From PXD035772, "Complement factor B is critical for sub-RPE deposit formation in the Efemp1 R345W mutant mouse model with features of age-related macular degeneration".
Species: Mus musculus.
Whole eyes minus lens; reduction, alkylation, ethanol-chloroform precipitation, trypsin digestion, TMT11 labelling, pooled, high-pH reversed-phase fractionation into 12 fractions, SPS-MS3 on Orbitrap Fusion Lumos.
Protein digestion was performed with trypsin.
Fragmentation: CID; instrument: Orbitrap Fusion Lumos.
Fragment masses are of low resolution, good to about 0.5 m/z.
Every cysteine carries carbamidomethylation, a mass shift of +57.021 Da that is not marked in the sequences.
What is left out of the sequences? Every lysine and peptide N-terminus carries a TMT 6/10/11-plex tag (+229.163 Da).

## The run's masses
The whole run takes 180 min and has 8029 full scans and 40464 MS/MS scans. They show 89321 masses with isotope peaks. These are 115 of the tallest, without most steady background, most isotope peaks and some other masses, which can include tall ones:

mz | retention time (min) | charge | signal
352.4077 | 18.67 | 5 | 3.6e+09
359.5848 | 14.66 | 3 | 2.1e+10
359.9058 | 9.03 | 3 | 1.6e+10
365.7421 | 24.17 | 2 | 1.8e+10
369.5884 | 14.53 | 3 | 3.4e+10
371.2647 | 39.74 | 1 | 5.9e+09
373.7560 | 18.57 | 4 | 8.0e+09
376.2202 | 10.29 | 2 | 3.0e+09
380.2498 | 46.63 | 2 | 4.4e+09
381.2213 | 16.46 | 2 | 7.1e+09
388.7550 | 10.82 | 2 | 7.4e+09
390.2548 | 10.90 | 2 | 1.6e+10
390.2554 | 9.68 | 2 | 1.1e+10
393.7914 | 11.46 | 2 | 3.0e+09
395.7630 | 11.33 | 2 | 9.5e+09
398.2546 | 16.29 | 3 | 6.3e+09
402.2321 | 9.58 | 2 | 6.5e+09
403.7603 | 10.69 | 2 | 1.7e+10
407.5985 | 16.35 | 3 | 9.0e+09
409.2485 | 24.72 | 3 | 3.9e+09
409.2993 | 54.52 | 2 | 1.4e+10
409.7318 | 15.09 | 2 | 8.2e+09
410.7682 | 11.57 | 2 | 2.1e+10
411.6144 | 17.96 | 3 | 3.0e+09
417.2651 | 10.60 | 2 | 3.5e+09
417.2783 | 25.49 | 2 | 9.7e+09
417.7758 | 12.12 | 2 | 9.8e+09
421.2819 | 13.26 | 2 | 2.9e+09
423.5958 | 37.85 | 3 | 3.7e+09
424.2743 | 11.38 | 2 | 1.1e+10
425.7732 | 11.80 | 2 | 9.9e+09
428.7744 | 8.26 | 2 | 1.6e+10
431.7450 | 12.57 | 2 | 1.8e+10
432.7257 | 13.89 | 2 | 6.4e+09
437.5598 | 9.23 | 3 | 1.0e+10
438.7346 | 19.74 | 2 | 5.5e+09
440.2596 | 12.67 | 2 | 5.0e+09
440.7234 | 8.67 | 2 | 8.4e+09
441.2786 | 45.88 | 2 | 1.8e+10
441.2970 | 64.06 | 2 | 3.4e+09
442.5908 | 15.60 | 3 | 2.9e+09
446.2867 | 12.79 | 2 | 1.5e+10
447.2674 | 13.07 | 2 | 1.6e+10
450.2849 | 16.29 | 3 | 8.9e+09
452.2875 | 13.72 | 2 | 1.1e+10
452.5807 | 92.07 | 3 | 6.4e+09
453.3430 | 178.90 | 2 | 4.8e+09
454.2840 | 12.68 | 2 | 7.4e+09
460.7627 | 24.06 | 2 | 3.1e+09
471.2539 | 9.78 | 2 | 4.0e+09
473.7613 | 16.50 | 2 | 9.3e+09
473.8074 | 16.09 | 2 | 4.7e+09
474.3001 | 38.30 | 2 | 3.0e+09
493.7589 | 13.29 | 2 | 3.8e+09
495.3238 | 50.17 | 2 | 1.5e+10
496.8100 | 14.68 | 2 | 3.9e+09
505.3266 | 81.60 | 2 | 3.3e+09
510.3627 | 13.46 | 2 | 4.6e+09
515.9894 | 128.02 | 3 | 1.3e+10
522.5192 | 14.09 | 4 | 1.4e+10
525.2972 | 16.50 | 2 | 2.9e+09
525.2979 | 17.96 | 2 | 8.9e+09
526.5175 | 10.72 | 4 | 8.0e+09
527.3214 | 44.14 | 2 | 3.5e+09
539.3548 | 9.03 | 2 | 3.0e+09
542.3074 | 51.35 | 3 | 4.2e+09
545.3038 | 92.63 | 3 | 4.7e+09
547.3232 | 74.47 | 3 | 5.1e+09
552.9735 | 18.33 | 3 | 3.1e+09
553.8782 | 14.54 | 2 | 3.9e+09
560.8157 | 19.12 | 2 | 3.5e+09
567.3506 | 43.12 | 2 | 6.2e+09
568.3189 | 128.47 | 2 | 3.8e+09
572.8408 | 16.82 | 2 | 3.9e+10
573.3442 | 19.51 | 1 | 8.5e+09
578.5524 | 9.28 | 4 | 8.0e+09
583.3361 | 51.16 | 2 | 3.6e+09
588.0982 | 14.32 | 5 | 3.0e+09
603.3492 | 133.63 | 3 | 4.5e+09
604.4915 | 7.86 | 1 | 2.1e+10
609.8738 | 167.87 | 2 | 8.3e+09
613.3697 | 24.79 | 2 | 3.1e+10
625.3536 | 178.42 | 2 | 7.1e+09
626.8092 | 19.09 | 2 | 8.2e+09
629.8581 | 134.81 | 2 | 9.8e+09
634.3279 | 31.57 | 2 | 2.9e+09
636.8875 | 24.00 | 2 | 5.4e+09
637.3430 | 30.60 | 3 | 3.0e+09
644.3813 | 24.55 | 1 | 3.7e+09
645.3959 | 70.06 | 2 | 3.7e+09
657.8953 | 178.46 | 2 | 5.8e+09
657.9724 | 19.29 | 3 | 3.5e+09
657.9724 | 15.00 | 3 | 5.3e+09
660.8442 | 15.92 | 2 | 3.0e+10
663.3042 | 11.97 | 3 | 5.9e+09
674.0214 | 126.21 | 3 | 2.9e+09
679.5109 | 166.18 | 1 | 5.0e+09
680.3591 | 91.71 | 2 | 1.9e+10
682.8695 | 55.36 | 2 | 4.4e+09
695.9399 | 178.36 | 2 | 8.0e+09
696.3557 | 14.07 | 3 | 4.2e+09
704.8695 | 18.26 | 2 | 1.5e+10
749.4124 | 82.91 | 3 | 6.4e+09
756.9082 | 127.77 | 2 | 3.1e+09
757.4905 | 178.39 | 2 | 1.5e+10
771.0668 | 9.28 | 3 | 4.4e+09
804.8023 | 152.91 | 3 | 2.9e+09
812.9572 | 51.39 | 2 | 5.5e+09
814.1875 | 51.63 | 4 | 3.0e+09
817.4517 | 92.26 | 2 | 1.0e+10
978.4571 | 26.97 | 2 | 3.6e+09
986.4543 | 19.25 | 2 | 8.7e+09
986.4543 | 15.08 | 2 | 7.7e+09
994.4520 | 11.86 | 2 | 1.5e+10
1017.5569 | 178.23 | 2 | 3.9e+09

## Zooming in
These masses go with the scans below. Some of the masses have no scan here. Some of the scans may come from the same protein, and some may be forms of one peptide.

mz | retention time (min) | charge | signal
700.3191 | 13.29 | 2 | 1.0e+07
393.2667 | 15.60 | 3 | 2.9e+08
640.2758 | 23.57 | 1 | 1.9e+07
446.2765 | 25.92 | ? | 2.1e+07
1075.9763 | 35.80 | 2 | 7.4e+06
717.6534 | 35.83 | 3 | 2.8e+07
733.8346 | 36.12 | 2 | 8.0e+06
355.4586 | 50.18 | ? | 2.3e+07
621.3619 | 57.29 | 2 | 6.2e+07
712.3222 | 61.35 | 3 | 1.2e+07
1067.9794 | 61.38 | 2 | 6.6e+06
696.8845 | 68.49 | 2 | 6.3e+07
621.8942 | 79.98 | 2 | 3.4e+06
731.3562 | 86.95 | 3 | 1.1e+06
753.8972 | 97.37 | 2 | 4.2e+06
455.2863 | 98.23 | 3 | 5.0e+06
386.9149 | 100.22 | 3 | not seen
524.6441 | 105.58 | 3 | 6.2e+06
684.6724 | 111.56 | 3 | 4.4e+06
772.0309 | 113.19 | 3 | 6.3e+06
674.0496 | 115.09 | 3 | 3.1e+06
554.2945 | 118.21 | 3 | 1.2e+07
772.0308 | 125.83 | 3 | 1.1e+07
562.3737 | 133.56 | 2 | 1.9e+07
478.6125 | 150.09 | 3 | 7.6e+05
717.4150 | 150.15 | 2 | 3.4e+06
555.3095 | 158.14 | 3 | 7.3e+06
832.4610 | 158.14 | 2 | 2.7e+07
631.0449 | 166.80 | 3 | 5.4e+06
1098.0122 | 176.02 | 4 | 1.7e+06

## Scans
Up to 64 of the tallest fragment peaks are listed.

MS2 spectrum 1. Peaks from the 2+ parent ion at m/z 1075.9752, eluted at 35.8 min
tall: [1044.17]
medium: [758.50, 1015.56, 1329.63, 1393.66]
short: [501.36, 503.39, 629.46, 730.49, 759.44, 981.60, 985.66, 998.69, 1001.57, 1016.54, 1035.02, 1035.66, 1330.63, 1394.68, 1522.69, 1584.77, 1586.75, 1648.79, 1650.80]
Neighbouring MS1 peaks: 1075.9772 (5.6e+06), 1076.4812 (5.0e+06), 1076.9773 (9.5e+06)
Interpretation: AAEQEPGCPGM[Oxidation]CDVQTR
Confidence: fairly high
From: a variant or close relative of Cyclic nucleotide-gated channel beta-1 (Cngb1, E1AZ71)
Peak assignments:
b3: 501.36
y4: 503.39
b4: 629.46
a5: 730.49
b5: 758.50
b5 iso1: 759.44
y12: 1393.66
y12 iso1: 1394.68
y13: 1522.69
b13: 1648.79
y14: 1650.80

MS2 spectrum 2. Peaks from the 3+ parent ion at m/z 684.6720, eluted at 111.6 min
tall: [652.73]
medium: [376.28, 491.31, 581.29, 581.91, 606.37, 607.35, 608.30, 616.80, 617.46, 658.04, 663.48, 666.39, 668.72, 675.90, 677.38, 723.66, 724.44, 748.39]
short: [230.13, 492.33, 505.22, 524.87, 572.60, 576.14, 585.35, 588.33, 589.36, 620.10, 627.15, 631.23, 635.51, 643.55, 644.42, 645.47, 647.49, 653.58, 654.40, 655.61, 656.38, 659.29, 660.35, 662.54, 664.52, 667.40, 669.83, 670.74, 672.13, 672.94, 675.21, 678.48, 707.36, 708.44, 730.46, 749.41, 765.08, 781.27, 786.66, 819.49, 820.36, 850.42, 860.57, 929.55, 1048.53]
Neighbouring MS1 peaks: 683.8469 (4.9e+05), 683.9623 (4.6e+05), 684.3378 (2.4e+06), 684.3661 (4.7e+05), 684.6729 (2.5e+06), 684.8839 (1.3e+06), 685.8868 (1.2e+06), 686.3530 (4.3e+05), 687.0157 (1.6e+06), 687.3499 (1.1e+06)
Interpretation: SETCPEDLAAAADDK picked at isotope +1
Confidence: high
From: ETS-related transcription factor Elf-2 (Elf2, Q9JHC9)
Peak assignments:
y1: 376.28
y2: 491.31
b7^2: 524.87
b8^2: 581.29
y3-H2O: 588.33
y3: 606.37
y3 iso1: 607.35
b9^2: 616.80
b10^2: 652.73
y4-NH3: 660.35
y11^2: 672.94
y4: 677.38
y4 iso1: 678.48
b4: 707.36
b4 iso1: 708.44
b12^2: 723.66
y5: 748.39
y5 iso1: 749.41
y6: 819.49

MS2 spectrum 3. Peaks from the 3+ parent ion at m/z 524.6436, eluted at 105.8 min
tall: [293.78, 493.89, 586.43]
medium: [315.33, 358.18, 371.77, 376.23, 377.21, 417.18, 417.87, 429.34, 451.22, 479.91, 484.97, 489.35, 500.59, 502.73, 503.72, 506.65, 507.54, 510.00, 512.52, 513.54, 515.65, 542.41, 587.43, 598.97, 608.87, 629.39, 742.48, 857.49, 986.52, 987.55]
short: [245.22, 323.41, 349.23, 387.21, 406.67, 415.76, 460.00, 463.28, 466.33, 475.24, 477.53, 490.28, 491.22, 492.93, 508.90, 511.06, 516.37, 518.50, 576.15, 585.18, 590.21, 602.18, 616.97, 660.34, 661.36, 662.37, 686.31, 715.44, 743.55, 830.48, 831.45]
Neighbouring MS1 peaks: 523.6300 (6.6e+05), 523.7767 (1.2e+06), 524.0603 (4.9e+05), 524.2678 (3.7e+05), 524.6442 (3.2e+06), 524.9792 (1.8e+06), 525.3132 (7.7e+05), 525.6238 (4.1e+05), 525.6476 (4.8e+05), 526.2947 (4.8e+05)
Interpretation: HVYLDEPIK
Confidence: fairly high
Peak assignments:
y3^2: 293.78
b4^2: 371.77
y1: 376.23
y1 iso1: 377.21
y5^2: 415.76
b5^2: 429.34
b2: 466.33
y2: 489.35
y2 iso1: 490.28
b6^2: 493.89
b7^2: 542.41
y3: 586.43
y3 iso1: 587.43
b8^2: 598.97
b3: 629.39
y4: 715.44
b4: 742.48
b4 iso1: 743.55
y5: 830.48
y5 iso1: 831.45
b5: 857.49
b6: 986.52
b6 iso1: 987.55

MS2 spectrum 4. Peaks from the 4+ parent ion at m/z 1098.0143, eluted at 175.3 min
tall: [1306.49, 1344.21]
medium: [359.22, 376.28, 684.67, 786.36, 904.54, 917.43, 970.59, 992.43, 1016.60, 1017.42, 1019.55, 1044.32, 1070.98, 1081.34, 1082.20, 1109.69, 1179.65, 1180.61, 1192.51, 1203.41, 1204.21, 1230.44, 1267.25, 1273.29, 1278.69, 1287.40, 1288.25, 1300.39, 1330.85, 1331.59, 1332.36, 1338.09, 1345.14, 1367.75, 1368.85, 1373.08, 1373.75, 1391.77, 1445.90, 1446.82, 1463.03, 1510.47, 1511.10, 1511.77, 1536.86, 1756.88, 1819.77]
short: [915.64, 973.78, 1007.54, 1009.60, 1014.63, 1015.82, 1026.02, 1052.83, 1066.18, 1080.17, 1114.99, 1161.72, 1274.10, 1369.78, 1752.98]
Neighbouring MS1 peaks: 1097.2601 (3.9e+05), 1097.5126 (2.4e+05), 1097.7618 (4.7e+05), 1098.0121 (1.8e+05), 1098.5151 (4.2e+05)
Interpretation: SAEGGASDPEDVEAERDSEPM[Oxidation]PASTEEPGSLEALEVLSPR picked at isotope +3
Confidence: very low
Alternative assignments: SAEGGASDPEDVEAERDSEP[Oxidation]MPASTEEPGSLEALEVLSPR picked at isotope +3 - very low; SAEGGASDPEDVEAERDSEPMP[Oxidation]ASTEEPGSLEALEVLSPR picked at isotope +3 - very low; SAEGGASDPEDVEAERDSEPMPASTEEP[Oxidation]GSLEALEVLSPR picked at isotope +3 - very low
Too few site-determining ions to place the modification firmly.
From: Monocarboxylate transporter 3 (Slc16a8, O35308), if the peptide is right
Peak assignments (first sequence):
y3: 359.22
y13^2: 684.67
b8: 904.54
b16^2: 915.64
b18^2: 1016.60
b19^2: 1081.34
y10-NH3: 1109.69
y32^3: 1161.72
b21^2: 1203.41
b23^2: 1287.40
b24^2: 1330.85
y13: 1367.75
y13 iso1: 1368.85
b26^2: 1445.90
b27^2: 1510.47

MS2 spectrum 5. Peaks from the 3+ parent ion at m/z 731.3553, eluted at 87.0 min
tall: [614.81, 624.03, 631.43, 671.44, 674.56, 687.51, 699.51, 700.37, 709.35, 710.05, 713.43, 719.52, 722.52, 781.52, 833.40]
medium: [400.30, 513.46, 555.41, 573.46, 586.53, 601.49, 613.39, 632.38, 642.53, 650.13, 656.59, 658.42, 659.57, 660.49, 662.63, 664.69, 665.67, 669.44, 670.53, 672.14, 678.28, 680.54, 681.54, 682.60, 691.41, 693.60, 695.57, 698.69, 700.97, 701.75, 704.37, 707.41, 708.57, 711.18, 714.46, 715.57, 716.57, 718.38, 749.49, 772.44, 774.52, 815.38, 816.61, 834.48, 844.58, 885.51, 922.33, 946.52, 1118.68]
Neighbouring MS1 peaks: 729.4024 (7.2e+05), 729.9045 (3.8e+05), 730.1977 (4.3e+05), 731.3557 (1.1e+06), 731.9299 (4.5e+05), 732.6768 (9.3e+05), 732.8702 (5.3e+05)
Interpretation: VASVEEGDETLDSPGSQSR
Confidence: fairly high
From: 1-phosphatidylinositol 4,5-bisphosphate phosphodiesterase eta-2 (Plch2, A2AP18)
Peak assignments:
b2: 400.30
b9^2: 573.46
b4: 586.53
y6-H2O: 613.39
b10-H2O^2: 614.81
b10^2: 624.03
y6: 631.43
y6 iso1: 632.38
b11-H2O^2: 671.44
b11^2: 680.54
b5: 715.57
y7: 718.38
b13^2: 781.52
y8-H2O: 815.38
y8: 833.40
y8 iso1: 834.48
b6: 844.58
y9: 946.52

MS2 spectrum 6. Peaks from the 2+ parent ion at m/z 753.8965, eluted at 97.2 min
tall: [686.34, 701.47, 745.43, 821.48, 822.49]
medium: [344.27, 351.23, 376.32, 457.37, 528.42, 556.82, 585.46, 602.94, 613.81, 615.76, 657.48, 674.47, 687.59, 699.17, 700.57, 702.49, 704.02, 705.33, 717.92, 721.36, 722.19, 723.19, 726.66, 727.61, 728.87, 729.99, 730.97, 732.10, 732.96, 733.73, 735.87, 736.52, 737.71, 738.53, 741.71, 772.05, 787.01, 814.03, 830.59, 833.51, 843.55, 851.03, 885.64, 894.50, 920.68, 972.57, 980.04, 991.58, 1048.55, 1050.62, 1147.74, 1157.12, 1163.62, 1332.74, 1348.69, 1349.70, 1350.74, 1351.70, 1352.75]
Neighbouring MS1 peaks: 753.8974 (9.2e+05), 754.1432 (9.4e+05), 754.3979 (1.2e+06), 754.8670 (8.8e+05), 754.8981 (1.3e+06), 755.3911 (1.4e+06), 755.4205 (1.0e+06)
Interpretation: NINDFSAGVANR
Confidence: high
From: Glutamine synthetase (Glul, P15105)
Peak assignments:
b1: 344.27
b2: 457.37
y7: 674.47
b4: 686.34
y8: 821.48
y8 iso1: 822.49
b5: 833.51
b6: 920.68
b7: 991.58
b8: 1048.55
y10: 1050.62
b9: 1147.74
y11: 1163.62
b11: 1332.74

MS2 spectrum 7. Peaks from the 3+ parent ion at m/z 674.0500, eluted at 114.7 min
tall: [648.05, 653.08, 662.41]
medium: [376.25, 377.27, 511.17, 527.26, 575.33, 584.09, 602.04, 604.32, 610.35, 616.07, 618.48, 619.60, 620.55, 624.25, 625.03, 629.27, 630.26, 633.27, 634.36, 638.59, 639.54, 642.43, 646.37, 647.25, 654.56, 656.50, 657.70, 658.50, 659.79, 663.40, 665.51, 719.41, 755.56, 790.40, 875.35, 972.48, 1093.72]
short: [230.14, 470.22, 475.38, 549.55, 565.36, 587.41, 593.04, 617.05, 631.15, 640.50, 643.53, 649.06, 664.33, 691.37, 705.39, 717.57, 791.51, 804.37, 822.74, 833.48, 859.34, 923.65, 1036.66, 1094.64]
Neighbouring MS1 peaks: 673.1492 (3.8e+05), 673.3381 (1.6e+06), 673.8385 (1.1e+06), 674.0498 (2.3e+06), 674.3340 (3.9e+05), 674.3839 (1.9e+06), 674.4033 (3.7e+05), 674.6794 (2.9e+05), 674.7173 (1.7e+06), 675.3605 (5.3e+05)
Interpretation: M[Oxidation]PLPAPALGHQPPPVPR
Confidence: high
From: YLP motif-containing protein 1 (Ylpm1, D3YWX2)
Peak assignments:
y10^2: 549.55
y5: 565.36
b3: 587.41
b10^2: 616.07
a4: 656.50
y6: 662.41
y6 iso1: 663.40
y14^2: 717.57
b5: 755.56
y7: 790.40
y7 iso1: 791.51
y16^2: 822.74
b8: 1036.66
b9: 1093.72
b9 iso1: 1094.64

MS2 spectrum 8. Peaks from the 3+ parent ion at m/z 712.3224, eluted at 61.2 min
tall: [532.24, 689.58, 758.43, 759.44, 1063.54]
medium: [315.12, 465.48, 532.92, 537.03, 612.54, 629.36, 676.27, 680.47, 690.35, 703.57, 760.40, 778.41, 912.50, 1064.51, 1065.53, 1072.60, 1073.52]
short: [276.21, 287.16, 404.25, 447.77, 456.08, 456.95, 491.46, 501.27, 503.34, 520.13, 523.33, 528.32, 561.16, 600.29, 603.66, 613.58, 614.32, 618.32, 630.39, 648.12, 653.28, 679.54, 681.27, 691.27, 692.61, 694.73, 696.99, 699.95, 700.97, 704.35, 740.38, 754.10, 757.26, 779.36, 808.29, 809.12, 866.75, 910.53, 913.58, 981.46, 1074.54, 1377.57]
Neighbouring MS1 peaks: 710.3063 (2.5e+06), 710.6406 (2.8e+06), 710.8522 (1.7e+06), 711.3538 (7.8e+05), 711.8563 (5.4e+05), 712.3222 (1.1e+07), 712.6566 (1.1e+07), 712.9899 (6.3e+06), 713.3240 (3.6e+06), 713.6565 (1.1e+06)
Relative to scan 1, this peptide measures about 15.99 Da lighter. The peaks in common include scan 1's b3, b4, b5 and y4. Moved by the same mass: that scan's y12 to 1377.57.
Interpretation: AAEQEPGCPGMCDVQTR
Confidence: high
From: a variant or close relative of Cyclic nucleotide-gated channel beta-1 (Cngb1, E1AZ71)
Peak assignments:
y2: 276.21
y3: 404.25
b3: 501.27
y4: 503.34
y9^2: 532.24
b8^2: 537.03
y5: 618.32
b4: 629.36
b11^2: 679.54
y12^2: 689.58
b5-H2O: 740.38
b5: 758.43
y6: 778.41
y6 iso1: 779.36
b7: 912.50
b7 iso1: 913.58
y9: 1063.54
y9 iso1: 1064.51
b8: 1072.60
b8 iso1: 1073.52
y12: 1377.57

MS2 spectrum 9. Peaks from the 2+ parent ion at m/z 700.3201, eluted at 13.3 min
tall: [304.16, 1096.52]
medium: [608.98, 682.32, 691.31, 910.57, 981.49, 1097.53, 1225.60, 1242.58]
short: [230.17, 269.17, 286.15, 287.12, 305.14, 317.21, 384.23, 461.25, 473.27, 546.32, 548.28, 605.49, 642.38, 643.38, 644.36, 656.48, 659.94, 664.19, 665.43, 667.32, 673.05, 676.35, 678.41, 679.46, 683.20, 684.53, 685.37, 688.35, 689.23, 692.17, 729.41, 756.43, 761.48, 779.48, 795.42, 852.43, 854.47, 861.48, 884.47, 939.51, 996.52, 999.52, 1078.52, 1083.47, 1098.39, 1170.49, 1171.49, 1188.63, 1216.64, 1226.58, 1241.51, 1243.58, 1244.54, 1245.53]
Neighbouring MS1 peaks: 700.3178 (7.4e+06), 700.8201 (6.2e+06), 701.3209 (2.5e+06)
Interpretation: SSGSGSSMADER
Confidence: high
From: GRB2-associated-binding protein 1 (Gab1, Q9QYY0)
Peak assignments:
y2-H2O: 286.15
y2-NH3: 287.12
y2: 304.16
b1: 317.21
b5: 605.49
b7: 779.48
y8: 852.43
b8: 910.57
b9: 981.49
y10: 996.52
b10-H2O: 1078.52
y11: 1083.47
b10: 1096.52
b10 iso1: 1097.53
b11: 1225.60
b11 iso1: 1226.58

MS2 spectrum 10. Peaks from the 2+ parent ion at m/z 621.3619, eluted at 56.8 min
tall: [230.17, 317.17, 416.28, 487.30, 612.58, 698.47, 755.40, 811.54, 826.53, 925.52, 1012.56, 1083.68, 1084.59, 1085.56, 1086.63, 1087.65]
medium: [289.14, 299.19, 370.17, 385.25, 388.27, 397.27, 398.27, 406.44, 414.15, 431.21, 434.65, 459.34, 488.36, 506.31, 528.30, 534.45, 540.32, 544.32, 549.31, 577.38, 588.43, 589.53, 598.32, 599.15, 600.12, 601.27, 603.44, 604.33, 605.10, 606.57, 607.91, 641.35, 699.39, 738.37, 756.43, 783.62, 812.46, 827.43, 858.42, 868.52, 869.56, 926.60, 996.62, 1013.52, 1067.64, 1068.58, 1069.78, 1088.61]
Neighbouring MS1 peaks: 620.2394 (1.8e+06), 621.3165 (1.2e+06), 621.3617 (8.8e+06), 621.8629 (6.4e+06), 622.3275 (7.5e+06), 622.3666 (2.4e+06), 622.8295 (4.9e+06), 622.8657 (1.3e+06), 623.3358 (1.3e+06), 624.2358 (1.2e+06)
Interpretation: SVAPNLGQAR
Confidence: high
From: Isoform 2 of C-terminal-binding protein 2 (Ctbp2, P56546-2)
Peak assignments:
a1: 289.14
b1: 317.17
a2: 388.27
b2-H2O: 398.27
b2: 416.28
y4: 431.21
a3: 459.34
b3: 487.30
b3 iso1: 488.36
y5: 544.32
parent-H2O^2: 612.58
y6-NH3: 641.35
b5: 698.47
b5 iso1: 699.39
y7-NH3: 738.37
y7: 755.40
y7 iso1: 756.43
b6: 811.54
b6 iso1: 812.46
y8: 826.53
y8 iso1: 827.43
b7: 868.52
b7 iso1: 869.56
y9: 925.52
y9 iso1: 926.60
b8: 996.62
b9: 1067.64
b9 iso1: 1068.58

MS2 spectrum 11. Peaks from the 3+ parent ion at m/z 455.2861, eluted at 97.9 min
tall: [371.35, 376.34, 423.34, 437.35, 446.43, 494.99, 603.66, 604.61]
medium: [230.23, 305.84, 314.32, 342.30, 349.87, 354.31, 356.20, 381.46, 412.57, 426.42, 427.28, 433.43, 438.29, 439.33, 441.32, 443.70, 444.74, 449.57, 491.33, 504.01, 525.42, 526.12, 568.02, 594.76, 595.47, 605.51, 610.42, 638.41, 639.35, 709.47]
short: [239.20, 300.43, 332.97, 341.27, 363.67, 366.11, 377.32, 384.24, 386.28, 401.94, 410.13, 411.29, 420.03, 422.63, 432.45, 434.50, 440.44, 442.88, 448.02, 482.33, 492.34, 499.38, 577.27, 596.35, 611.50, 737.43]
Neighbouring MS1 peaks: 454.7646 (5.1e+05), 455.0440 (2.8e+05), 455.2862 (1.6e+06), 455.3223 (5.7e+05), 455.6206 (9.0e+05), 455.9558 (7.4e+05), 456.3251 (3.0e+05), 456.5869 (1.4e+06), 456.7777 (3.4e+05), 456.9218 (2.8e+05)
Interpretation: RLQVFDK
Confidence: high
From: NHL repeat-containing protein 3 (Nhlrc3, Q8CCH2)
Peak assignments:
y1: 376.34
y1 iso1: 377.32
b1: 386.28
b5^2: 437.35
y2: 491.33
y2 iso1: 492.34
b6^2: 494.99
b2: 499.38
b3-NH3: 610.42
b3-NH3 iso1: 611.50
y3: 638.41
y3 iso1: 639.35
y4: 737.43

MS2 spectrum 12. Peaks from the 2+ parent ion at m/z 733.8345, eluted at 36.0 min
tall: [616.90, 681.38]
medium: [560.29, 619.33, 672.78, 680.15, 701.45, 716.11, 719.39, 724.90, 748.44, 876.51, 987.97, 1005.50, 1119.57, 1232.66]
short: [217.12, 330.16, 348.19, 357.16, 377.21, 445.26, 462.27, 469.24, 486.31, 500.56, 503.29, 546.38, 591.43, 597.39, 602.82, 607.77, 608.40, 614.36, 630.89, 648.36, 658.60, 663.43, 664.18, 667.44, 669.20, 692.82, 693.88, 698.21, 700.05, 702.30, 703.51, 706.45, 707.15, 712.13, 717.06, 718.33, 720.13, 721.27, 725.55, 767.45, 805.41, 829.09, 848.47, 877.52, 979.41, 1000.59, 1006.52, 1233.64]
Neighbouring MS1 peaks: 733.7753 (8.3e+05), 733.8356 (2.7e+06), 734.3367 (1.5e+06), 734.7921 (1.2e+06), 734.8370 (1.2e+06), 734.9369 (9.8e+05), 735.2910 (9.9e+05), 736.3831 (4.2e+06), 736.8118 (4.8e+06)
Interpretation: M[Oxidation]NQEGAENLES
Confidence: high
From: Myosin, heavy chain 15 (Myh15, E9Q264)
Peak assignments:
y4: 462.27
b3: 619.33
y7-H2O: 701.45
y7: 719.39
parent-H2O^2: 724.90
b4: 748.44
b5: 805.41
b6: 876.51
b6 iso1: 877.52
b7: 1005.50
b7 iso1: 1006.52
b8: 1119.57
b9: 1232.66
b9 iso1: 1233.64

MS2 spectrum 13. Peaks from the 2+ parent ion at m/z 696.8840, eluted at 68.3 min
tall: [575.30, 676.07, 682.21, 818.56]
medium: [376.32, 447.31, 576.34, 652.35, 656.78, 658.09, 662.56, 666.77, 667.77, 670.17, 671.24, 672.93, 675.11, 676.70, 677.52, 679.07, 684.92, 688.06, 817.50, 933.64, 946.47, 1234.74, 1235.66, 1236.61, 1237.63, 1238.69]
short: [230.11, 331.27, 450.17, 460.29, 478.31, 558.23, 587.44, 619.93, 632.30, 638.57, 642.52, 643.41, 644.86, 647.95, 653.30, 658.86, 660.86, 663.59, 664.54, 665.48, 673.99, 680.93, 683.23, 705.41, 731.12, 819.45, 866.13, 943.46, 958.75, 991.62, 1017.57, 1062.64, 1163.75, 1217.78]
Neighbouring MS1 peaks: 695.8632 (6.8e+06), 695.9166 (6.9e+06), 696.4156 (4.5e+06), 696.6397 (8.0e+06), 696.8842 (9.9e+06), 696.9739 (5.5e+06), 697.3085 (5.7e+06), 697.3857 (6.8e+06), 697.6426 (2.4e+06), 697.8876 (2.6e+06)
Interpretation: TEDLEEAK
Confidence: high
From: Myosin, heavy chain 15 (Myh15, E9Q264)
Peak assignments:
b1: 331.27
y1: 376.32
y2: 447.31
b2: 460.29
b3: 575.30
y3: 576.34
parent-H2O^2: 688.06
y4: 705.41
b5: 817.50
y5: 818.56
y5 iso1: 819.45
y6: 933.64
b6: 946.47
b7: 1017.57
y7: 1062.64

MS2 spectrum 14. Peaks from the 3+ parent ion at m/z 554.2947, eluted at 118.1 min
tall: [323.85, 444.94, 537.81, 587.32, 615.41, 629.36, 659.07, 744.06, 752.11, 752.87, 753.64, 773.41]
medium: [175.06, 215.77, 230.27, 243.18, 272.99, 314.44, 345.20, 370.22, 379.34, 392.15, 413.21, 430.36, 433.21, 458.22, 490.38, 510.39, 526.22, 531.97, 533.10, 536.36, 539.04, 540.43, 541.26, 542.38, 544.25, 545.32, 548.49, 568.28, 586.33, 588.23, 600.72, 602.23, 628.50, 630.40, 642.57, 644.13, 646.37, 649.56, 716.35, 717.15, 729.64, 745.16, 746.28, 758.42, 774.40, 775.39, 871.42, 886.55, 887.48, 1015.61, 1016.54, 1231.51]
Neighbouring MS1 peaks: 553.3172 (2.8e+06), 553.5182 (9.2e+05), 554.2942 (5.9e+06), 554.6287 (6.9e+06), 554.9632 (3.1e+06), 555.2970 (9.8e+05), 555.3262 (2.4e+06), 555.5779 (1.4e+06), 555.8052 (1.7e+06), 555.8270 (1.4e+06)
Interpretation: DLEGELESEVRR
Confidence: high
From: Myosin, heavy chain 15 (Myh15, E9Q264)
Peak assignments:
y1: 175.06
y3^2: 215.77
y5^2: 323.85
b1: 345.20
y6-H2O^2: 379.34
y3-NH3: 413.21
y7^2: 444.94
b2: 458.22
y9^2: 537.81
y4-H2O: 541.26
y4-NH3: 542.38
parent-H2O^3: 548.49
b3: 587.32
b3 iso1: 588.23
y10^2: 602.23
y5-H2O: 628.50
y5-NH3: 629.36
y5-NH3 iso1: 630.40
y5: 646.37
y11^2: 659.07
b11^2: 744.06
y6-NH3: 758.42
b5: 773.41
b5 iso1: 774.40
y7-NH3: 871.42
b6: 886.55
b6 iso1: 887.48
b7: 1015.61
b7 iso1: 1016.54
b9: 1231.51

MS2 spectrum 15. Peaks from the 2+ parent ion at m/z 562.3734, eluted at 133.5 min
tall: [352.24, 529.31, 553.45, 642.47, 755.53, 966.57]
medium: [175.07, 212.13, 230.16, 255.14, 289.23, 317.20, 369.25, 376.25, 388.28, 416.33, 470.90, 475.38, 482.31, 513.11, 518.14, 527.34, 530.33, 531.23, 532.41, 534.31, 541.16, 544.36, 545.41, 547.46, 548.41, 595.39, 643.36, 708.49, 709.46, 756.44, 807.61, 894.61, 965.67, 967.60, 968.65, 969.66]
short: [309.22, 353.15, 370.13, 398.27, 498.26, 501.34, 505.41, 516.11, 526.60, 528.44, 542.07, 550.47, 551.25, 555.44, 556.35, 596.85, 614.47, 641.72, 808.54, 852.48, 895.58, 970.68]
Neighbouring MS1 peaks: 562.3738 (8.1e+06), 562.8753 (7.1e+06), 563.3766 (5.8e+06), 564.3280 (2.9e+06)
Interpretation: SVLILPPR
Confidence: high
From: Cyclic nucleotide-gated channel beta-1 (Cngb1, E1AZ71)
Peak assignments:
y1: 175.07
y2-NH3: 255.14
a1: 289.23
b1: 317.20
y3-NH3: 352.24
y3-NH3 iso1: 353.15
y3: 369.25
y3 iso1: 370.13
a2: 388.28
b2-H2O: 398.27
b2: 416.33
y4: 482.31
a3: 501.34
b3: 529.31
b3 iso1: 530.33
parent-H2O^2: 553.45
y5: 595.39
a4: 614.47
b4: 642.47
b4 iso1: 643.36
y6: 708.49
y6 iso1: 709.46
b5: 755.53
b5 iso1: 756.44
y7: 807.61
y7 iso1: 808.54
b6: 852.48

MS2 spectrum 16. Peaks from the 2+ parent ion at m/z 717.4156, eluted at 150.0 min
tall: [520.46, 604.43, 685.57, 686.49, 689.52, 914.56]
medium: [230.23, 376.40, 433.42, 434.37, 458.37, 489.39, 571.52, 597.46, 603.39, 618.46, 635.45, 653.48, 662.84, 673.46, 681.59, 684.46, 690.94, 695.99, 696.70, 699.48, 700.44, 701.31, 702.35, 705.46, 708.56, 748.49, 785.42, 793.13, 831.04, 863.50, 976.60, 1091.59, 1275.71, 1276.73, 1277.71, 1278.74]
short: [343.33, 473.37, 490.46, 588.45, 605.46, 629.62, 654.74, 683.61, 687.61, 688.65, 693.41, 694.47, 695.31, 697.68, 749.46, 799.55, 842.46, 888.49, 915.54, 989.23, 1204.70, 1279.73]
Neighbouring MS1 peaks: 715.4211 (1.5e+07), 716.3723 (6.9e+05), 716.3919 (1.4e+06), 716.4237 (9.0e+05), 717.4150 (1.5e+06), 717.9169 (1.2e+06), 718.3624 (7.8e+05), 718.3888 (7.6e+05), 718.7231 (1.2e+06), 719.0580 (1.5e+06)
Interpretation: LDLDLDSGK
Confidence: high
From: GRB2-associated-binding protein 1 (Gab1, Q9QYY0)
Peak assignments:
b1: 343.33
y1: 376.40
y2: 433.42
b2: 458.37
y3: 520.46
b3: 571.52
y4-NH3: 618.46
y4: 635.45
parent-H2O^2: 708.56
y5: 748.49
y5 iso1: 749.46
b5: 799.55
y6: 863.50
b6: 914.56
b6 iso1: 915.54
y7: 976.60
y8: 1091.59

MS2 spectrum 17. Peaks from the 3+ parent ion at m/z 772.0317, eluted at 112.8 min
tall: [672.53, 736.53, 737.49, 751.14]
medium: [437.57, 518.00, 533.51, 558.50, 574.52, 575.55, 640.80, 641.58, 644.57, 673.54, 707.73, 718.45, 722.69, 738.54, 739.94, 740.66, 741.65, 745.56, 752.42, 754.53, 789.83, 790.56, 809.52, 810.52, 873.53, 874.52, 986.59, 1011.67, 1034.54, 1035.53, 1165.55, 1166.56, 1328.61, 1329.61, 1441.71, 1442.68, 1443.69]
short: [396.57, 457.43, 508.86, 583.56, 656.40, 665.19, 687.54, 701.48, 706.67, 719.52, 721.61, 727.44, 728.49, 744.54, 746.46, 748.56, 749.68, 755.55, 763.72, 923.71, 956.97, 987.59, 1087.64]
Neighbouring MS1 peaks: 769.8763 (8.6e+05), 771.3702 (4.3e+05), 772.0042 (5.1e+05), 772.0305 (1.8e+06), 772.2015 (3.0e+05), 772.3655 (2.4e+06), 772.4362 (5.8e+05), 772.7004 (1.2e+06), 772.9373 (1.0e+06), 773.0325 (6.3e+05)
Interpretation: QSEGSNSDMYLHPVAM[Oxidation]FR
Confidence: medium
Alternative assignments: QSEGSNSDMYLHP[Oxidation]VAMFR - very low
Too few site-determining ions to place the modification firmly.
From: Glutamine synthetase (Glul, P15105)
Peak assignments (first sequence):
y10^2: 640.80
b5-NH3: 701.48
b5: 718.45
b5 iso1: 719.52
b11^2: 721.61
y6: 736.53
y6 iso1: 737.49
b12^2 or y13-H2O^2: 789.83
y7: 873.53
y7 iso1: 874.52
b15^2: 923.71
y8: 986.59
y8 iso1: 987.59
b8: 1034.54
b8 iso1: 1035.53
b9: 1165.55
b9 iso1: 1166.56
b10: 1328.61
b10 iso1: 1329.61
b11: 1441.71
b11 iso1: 1442.68

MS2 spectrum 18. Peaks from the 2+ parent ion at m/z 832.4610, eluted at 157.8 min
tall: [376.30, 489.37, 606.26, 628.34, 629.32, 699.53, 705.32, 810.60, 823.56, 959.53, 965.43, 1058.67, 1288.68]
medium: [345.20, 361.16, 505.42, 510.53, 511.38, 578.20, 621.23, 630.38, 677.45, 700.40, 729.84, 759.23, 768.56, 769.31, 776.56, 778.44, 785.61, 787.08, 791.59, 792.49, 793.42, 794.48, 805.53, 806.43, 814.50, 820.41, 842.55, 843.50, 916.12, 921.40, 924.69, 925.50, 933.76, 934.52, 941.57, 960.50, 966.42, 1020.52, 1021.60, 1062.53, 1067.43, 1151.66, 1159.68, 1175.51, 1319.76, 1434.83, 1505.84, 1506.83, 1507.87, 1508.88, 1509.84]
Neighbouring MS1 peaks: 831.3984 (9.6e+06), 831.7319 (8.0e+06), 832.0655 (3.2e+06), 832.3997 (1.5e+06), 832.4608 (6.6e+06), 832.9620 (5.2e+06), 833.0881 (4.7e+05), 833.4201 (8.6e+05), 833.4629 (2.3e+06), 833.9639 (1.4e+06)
Interpretation: DCTVEMPILK
Confidence: high
From: Isoform 2 of C-terminal-binding protein 2 (Ctbp2, P56546-2) (or a close relative)
Peak assignments:
b1: 345.20
y1: 376.30
y2: 489.37
a3: 578.20
b3: 606.26
a4: 677.45
y4: 699.53
y4 iso1: 700.40
b4: 705.32
a5: 806.43
parent-H2O^2: 823.56
y6-H2O: 941.57
y6: 959.53
y6 iso1: 960.50
b6: 965.43
b6 iso1: 966.42
y7: 1058.67
b7: 1062.53
y8: 1159.68
b8: 1175.51
b9: 1288.68
y9: 1319.76

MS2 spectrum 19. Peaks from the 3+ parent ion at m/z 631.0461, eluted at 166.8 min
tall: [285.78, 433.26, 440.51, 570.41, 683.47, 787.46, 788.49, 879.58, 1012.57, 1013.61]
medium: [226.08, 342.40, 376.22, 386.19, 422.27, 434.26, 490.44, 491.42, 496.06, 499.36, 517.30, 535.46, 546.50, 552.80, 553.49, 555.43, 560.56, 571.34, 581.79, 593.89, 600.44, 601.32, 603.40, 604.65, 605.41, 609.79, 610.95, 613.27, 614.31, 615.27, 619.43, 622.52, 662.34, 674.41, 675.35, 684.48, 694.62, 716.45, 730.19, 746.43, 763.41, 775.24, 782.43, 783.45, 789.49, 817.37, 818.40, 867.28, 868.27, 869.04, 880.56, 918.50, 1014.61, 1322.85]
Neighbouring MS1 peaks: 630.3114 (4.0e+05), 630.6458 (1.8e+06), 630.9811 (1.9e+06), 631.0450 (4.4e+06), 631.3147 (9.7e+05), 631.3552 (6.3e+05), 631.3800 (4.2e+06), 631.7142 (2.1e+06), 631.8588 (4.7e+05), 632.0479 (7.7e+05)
Interpretation: LEMALPQPVLHGK
Confidence: high
From: Cyclic nucleotide-gated channel beta-1 (Cngb1, E1AZ71)
Peak assignments:
y3^2: 285.78
y4^2: 342.40
y1: 376.22
y2: 433.26
y2 iso1: 434.26
y6^2: 440.51
y12^3: 517.30
b8-H2O^2: 546.50
y8^2: 552.80
b8^2: 555.43
y3: 570.41
y3 iso1: 571.34
b3: 603.40
b4: 674.41
b4 iso1: 675.35
y4: 683.47
y4 iso1: 684.48
b11^2: 730.19
y12^2: 775.24
y5: 782.43
y5 iso1: 783.45
b5: 787.46
b5 iso1: 788.49
y6: 879.58
b7: 1012.57
b7 iso1: 1013.61

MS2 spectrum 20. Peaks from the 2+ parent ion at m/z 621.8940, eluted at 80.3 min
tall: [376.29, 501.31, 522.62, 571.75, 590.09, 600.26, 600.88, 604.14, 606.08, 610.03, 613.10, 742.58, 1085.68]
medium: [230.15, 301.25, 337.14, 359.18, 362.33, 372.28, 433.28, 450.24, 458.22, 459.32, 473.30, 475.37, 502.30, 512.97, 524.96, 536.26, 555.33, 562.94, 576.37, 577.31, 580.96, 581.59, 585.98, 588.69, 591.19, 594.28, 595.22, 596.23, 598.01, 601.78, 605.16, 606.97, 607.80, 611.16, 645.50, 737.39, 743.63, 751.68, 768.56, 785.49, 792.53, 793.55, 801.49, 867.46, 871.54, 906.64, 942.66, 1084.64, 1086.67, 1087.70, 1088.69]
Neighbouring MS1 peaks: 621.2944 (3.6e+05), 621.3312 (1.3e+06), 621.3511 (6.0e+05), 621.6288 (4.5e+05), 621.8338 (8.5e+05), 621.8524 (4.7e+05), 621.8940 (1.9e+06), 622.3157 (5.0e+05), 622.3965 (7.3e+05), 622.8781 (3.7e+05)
Interpretation: AAEPGLVK
Confidence: fairly high
From: Serine/arginine repetitive matrix protein 3 (Srrm3, Q80WV7)
Peak assignments:
b1: 301.25
b2: 372.28
y1: 376.29
a3: 473.30
y2: 475.37
b3: 501.31
b3 iso1: 502.30
parent-H2O^2: 613.10
y4: 645.50
y5: 742.58
y5 iso1: 743.63
b6: 768.56
b7: 867.46
y6: 871.54
y7: 942.66

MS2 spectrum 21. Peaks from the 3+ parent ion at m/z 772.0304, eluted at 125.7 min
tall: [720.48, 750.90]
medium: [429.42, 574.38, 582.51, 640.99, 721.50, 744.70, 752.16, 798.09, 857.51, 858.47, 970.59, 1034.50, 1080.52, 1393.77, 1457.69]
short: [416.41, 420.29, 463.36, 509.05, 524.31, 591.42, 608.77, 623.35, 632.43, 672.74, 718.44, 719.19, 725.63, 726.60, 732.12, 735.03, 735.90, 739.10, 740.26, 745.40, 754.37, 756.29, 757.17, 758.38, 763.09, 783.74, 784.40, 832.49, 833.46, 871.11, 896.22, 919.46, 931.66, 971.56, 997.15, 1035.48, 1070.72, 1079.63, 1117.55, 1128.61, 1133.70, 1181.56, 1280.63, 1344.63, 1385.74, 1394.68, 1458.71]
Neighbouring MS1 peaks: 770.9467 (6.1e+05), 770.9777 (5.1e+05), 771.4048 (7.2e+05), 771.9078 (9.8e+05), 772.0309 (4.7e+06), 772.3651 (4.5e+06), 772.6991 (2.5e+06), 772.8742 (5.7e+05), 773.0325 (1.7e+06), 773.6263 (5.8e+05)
Interpretation: QSEGSNSDM[Oxidation]YLHPVAMFR
Confidence: high
From: Glutamine synthetase (Glul, P15105)
Peak assignments:
y4: 524.31
b3: 574.38
b9^2: 591.42
y5: 623.35
y10^2: 640.99
b5: 718.44
y6: 720.48
y6 iso1: 721.50
b12^2: 798.09
b6: 832.49
y7: 857.51
y7 iso1: 858.47
y15^2: 871.11
b7: 919.46
b15^2: 931.66
y8: 970.59
y8 iso1: 971.56
b16^2: 997.15
b8: 1034.50
b8 iso1: 1035.48
b17^2: 1070.72
y9: 1133.70
b9: 1181.56
y10: 1280.63
b10: 1344.63
b11: 1457.69
b11 iso1: 1458.71

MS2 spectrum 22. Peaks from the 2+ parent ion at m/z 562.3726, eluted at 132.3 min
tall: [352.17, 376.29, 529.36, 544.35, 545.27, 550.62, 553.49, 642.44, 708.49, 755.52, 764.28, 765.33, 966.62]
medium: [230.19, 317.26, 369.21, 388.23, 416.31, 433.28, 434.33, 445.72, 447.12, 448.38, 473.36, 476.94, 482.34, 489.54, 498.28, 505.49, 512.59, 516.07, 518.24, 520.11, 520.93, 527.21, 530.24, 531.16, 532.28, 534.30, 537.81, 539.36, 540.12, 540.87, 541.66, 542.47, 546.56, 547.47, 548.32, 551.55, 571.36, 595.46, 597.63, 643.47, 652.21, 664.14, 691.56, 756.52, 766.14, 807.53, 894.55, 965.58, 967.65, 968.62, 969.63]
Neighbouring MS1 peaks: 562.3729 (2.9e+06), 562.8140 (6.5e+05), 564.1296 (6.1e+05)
The same precursor as scan 15. Shared peaks include that scan's b3, b4, b5, y3, y4, y5, y6 and y7.
Interpretation: SVLILPPR
Confidence: high
From: Cyclic nucleotide-gated channel beta-1 (Cngb1, E1AZ71)
Peak assignments:
b1: 317.26
y3-NH3: 352.17
y3: 369.21
a2: 388.23
b2: 416.31
y4: 482.34
b3: 529.36
b3 iso1: 530.24
parent-H2O^2: 553.49
y5: 595.46
b4: 642.44
b4 iso1: 643.47
y6: 708.49
b5: 755.52
b5 iso1: 756.52
y7: 807.53

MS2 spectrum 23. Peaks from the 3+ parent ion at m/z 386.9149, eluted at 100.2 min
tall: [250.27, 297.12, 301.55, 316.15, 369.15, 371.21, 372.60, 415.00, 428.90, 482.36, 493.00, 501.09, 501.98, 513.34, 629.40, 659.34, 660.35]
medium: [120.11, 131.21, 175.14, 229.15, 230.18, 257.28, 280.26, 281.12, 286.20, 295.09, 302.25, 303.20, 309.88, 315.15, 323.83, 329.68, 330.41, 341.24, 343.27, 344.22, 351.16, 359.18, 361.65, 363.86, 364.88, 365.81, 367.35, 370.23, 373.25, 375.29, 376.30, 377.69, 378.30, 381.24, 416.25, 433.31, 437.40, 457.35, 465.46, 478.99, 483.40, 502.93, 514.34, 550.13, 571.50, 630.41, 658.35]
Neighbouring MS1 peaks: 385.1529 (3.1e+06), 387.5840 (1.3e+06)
Interpretation: RLFPLQR
Confidence: low
Alternative assignments: RIFPLQR - very low
Mass alone cannot separate the I and L versions.
From: 1-phosphatidylinositol 4,5-bisphosphate phosphodiesterase eta-2 (Plch2, A2AP18), if the peptide is right
Peak assignments (first sequence):
imm F: 120.11
y1: 175.14
b2^2: 250.27
y4^2: 257.28
y2-NH3: 286.20
y2: 303.20
b3^2: 323.83
b4^2: 372.60
parent-H2O^3: 381.24
y3: 416.25
b5^2: 428.90
b2-NH3: 482.36
b2-NH3 iso1: 483.40
b6^2: 493.00
y4: 513.34
y4 iso1: 514.34
b3-NH3: 629.40
b3-NH3 iso1: 630.41

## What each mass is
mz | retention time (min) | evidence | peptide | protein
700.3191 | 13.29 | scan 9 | SSGSGSSMADER | Gab1
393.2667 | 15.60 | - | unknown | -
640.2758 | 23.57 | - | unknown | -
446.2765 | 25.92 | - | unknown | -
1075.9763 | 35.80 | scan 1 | AAEQEPGCPGM[Oxidation]CDVQTR | a variant or close relative of Cngb1
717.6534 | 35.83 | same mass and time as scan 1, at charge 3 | AAEQEPGCPGM[Oxidation]CDVQTR | a variant or close relative of Cngb1
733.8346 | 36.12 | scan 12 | M[Oxidation]NQEGAENLES | Myh15
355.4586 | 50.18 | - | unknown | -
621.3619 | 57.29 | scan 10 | SVAPNLGQAR | Ctbp2
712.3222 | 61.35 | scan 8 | AAEQEPGCPGMCDVQTR | a variant or close relative of Cngb1
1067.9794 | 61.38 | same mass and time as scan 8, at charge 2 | AAEQEPGCPGMCDVQTR | a variant or close relative of Cngb1
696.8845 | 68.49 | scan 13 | TEDLEEAK | Myh15
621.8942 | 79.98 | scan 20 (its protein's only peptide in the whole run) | AAEPGLVK | Srrm3 (rests on one peptide)
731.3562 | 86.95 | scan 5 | VASVEEGDETLDSPGSQSR | Plch2
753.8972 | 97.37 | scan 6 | NINDFSAGVANR | Glul
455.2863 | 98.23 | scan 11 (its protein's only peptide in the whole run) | RLQVFDK | Nhlrc3 (rests on one peptide)
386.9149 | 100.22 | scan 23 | RLFPLQR (uncertain) | Plch2, if the peptide is right
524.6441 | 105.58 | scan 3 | HVYLDEPIK | -
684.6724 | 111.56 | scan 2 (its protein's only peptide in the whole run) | SETCPEDLAAAADDK picked at isotope +1 | Elf2 (rests on one peptide)
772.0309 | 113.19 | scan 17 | QSEGSNSDMYLHPVAM[Oxidation]FR (site uncertain) | Glul
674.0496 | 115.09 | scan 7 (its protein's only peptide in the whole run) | M[Oxidation]PLPAPALGHQPPPVPR | Ylpm1 (rests on one peptide)
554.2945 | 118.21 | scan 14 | DLEGELESEVRR | Myh15
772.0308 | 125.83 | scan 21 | QSEGSNSDM[Oxidation]YLHPVAMFR | Glul
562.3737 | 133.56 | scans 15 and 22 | SVLILPPR | Cngb1
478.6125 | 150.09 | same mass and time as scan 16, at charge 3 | LDLDLDSGK | Gab1
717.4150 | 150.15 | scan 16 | LDLDLDSGK | Gab1
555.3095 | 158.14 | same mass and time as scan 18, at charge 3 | DCTVEMPILK | Ctbp2 (or a close relative)
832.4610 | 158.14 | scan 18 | DCTVEMPILK | Ctbp2 (or a close relative)
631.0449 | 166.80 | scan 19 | LEMALPQPVLHGK | Cngb1
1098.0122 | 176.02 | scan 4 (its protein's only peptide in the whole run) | SAEGGASDPEDVEAERDSEPM[Oxidation]PASTEEPGSLEALEVLSPR picked at isotope +3 (only a guess) | Slc16a8, if the peptide is right (rests on one peptide)

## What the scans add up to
- Scans 1, 8, 15, 19 and 22: 3 peptides of Cyclic nucleotide-gated channel beta-1 (Cngb1, E1AZ71) or of its close relatives.
- Scans 6, 17 and 21: 2 peptides of Glutamine synthetase (Glul, P15105). These scans cover residues 69-86 and 308-319 of its 373 residues.
- Scans 9 and 16: 2 peptides of GRB2-associated-binding protein 1 (Gab1, Q9QYY0). These scans cover residues 629-637 and 646-657 of its 695 residues.
- Scans 10 and 18: 2 peptides of Isoform 2 of C-terminal-binding protein 2 (Ctbp2, P56546-2). These scans cover residues 325-334 and 586-595 of its 988 residues. 1 of the peptides could also come from a close relative.
- Scans 12, 13 and 14: 3 peptides of Myosin, heavy chain 15 (Myh15, E9Q264). These scans cover residues 1052-1062, 1374-1381 and 1812-1823 of its 1925 residues.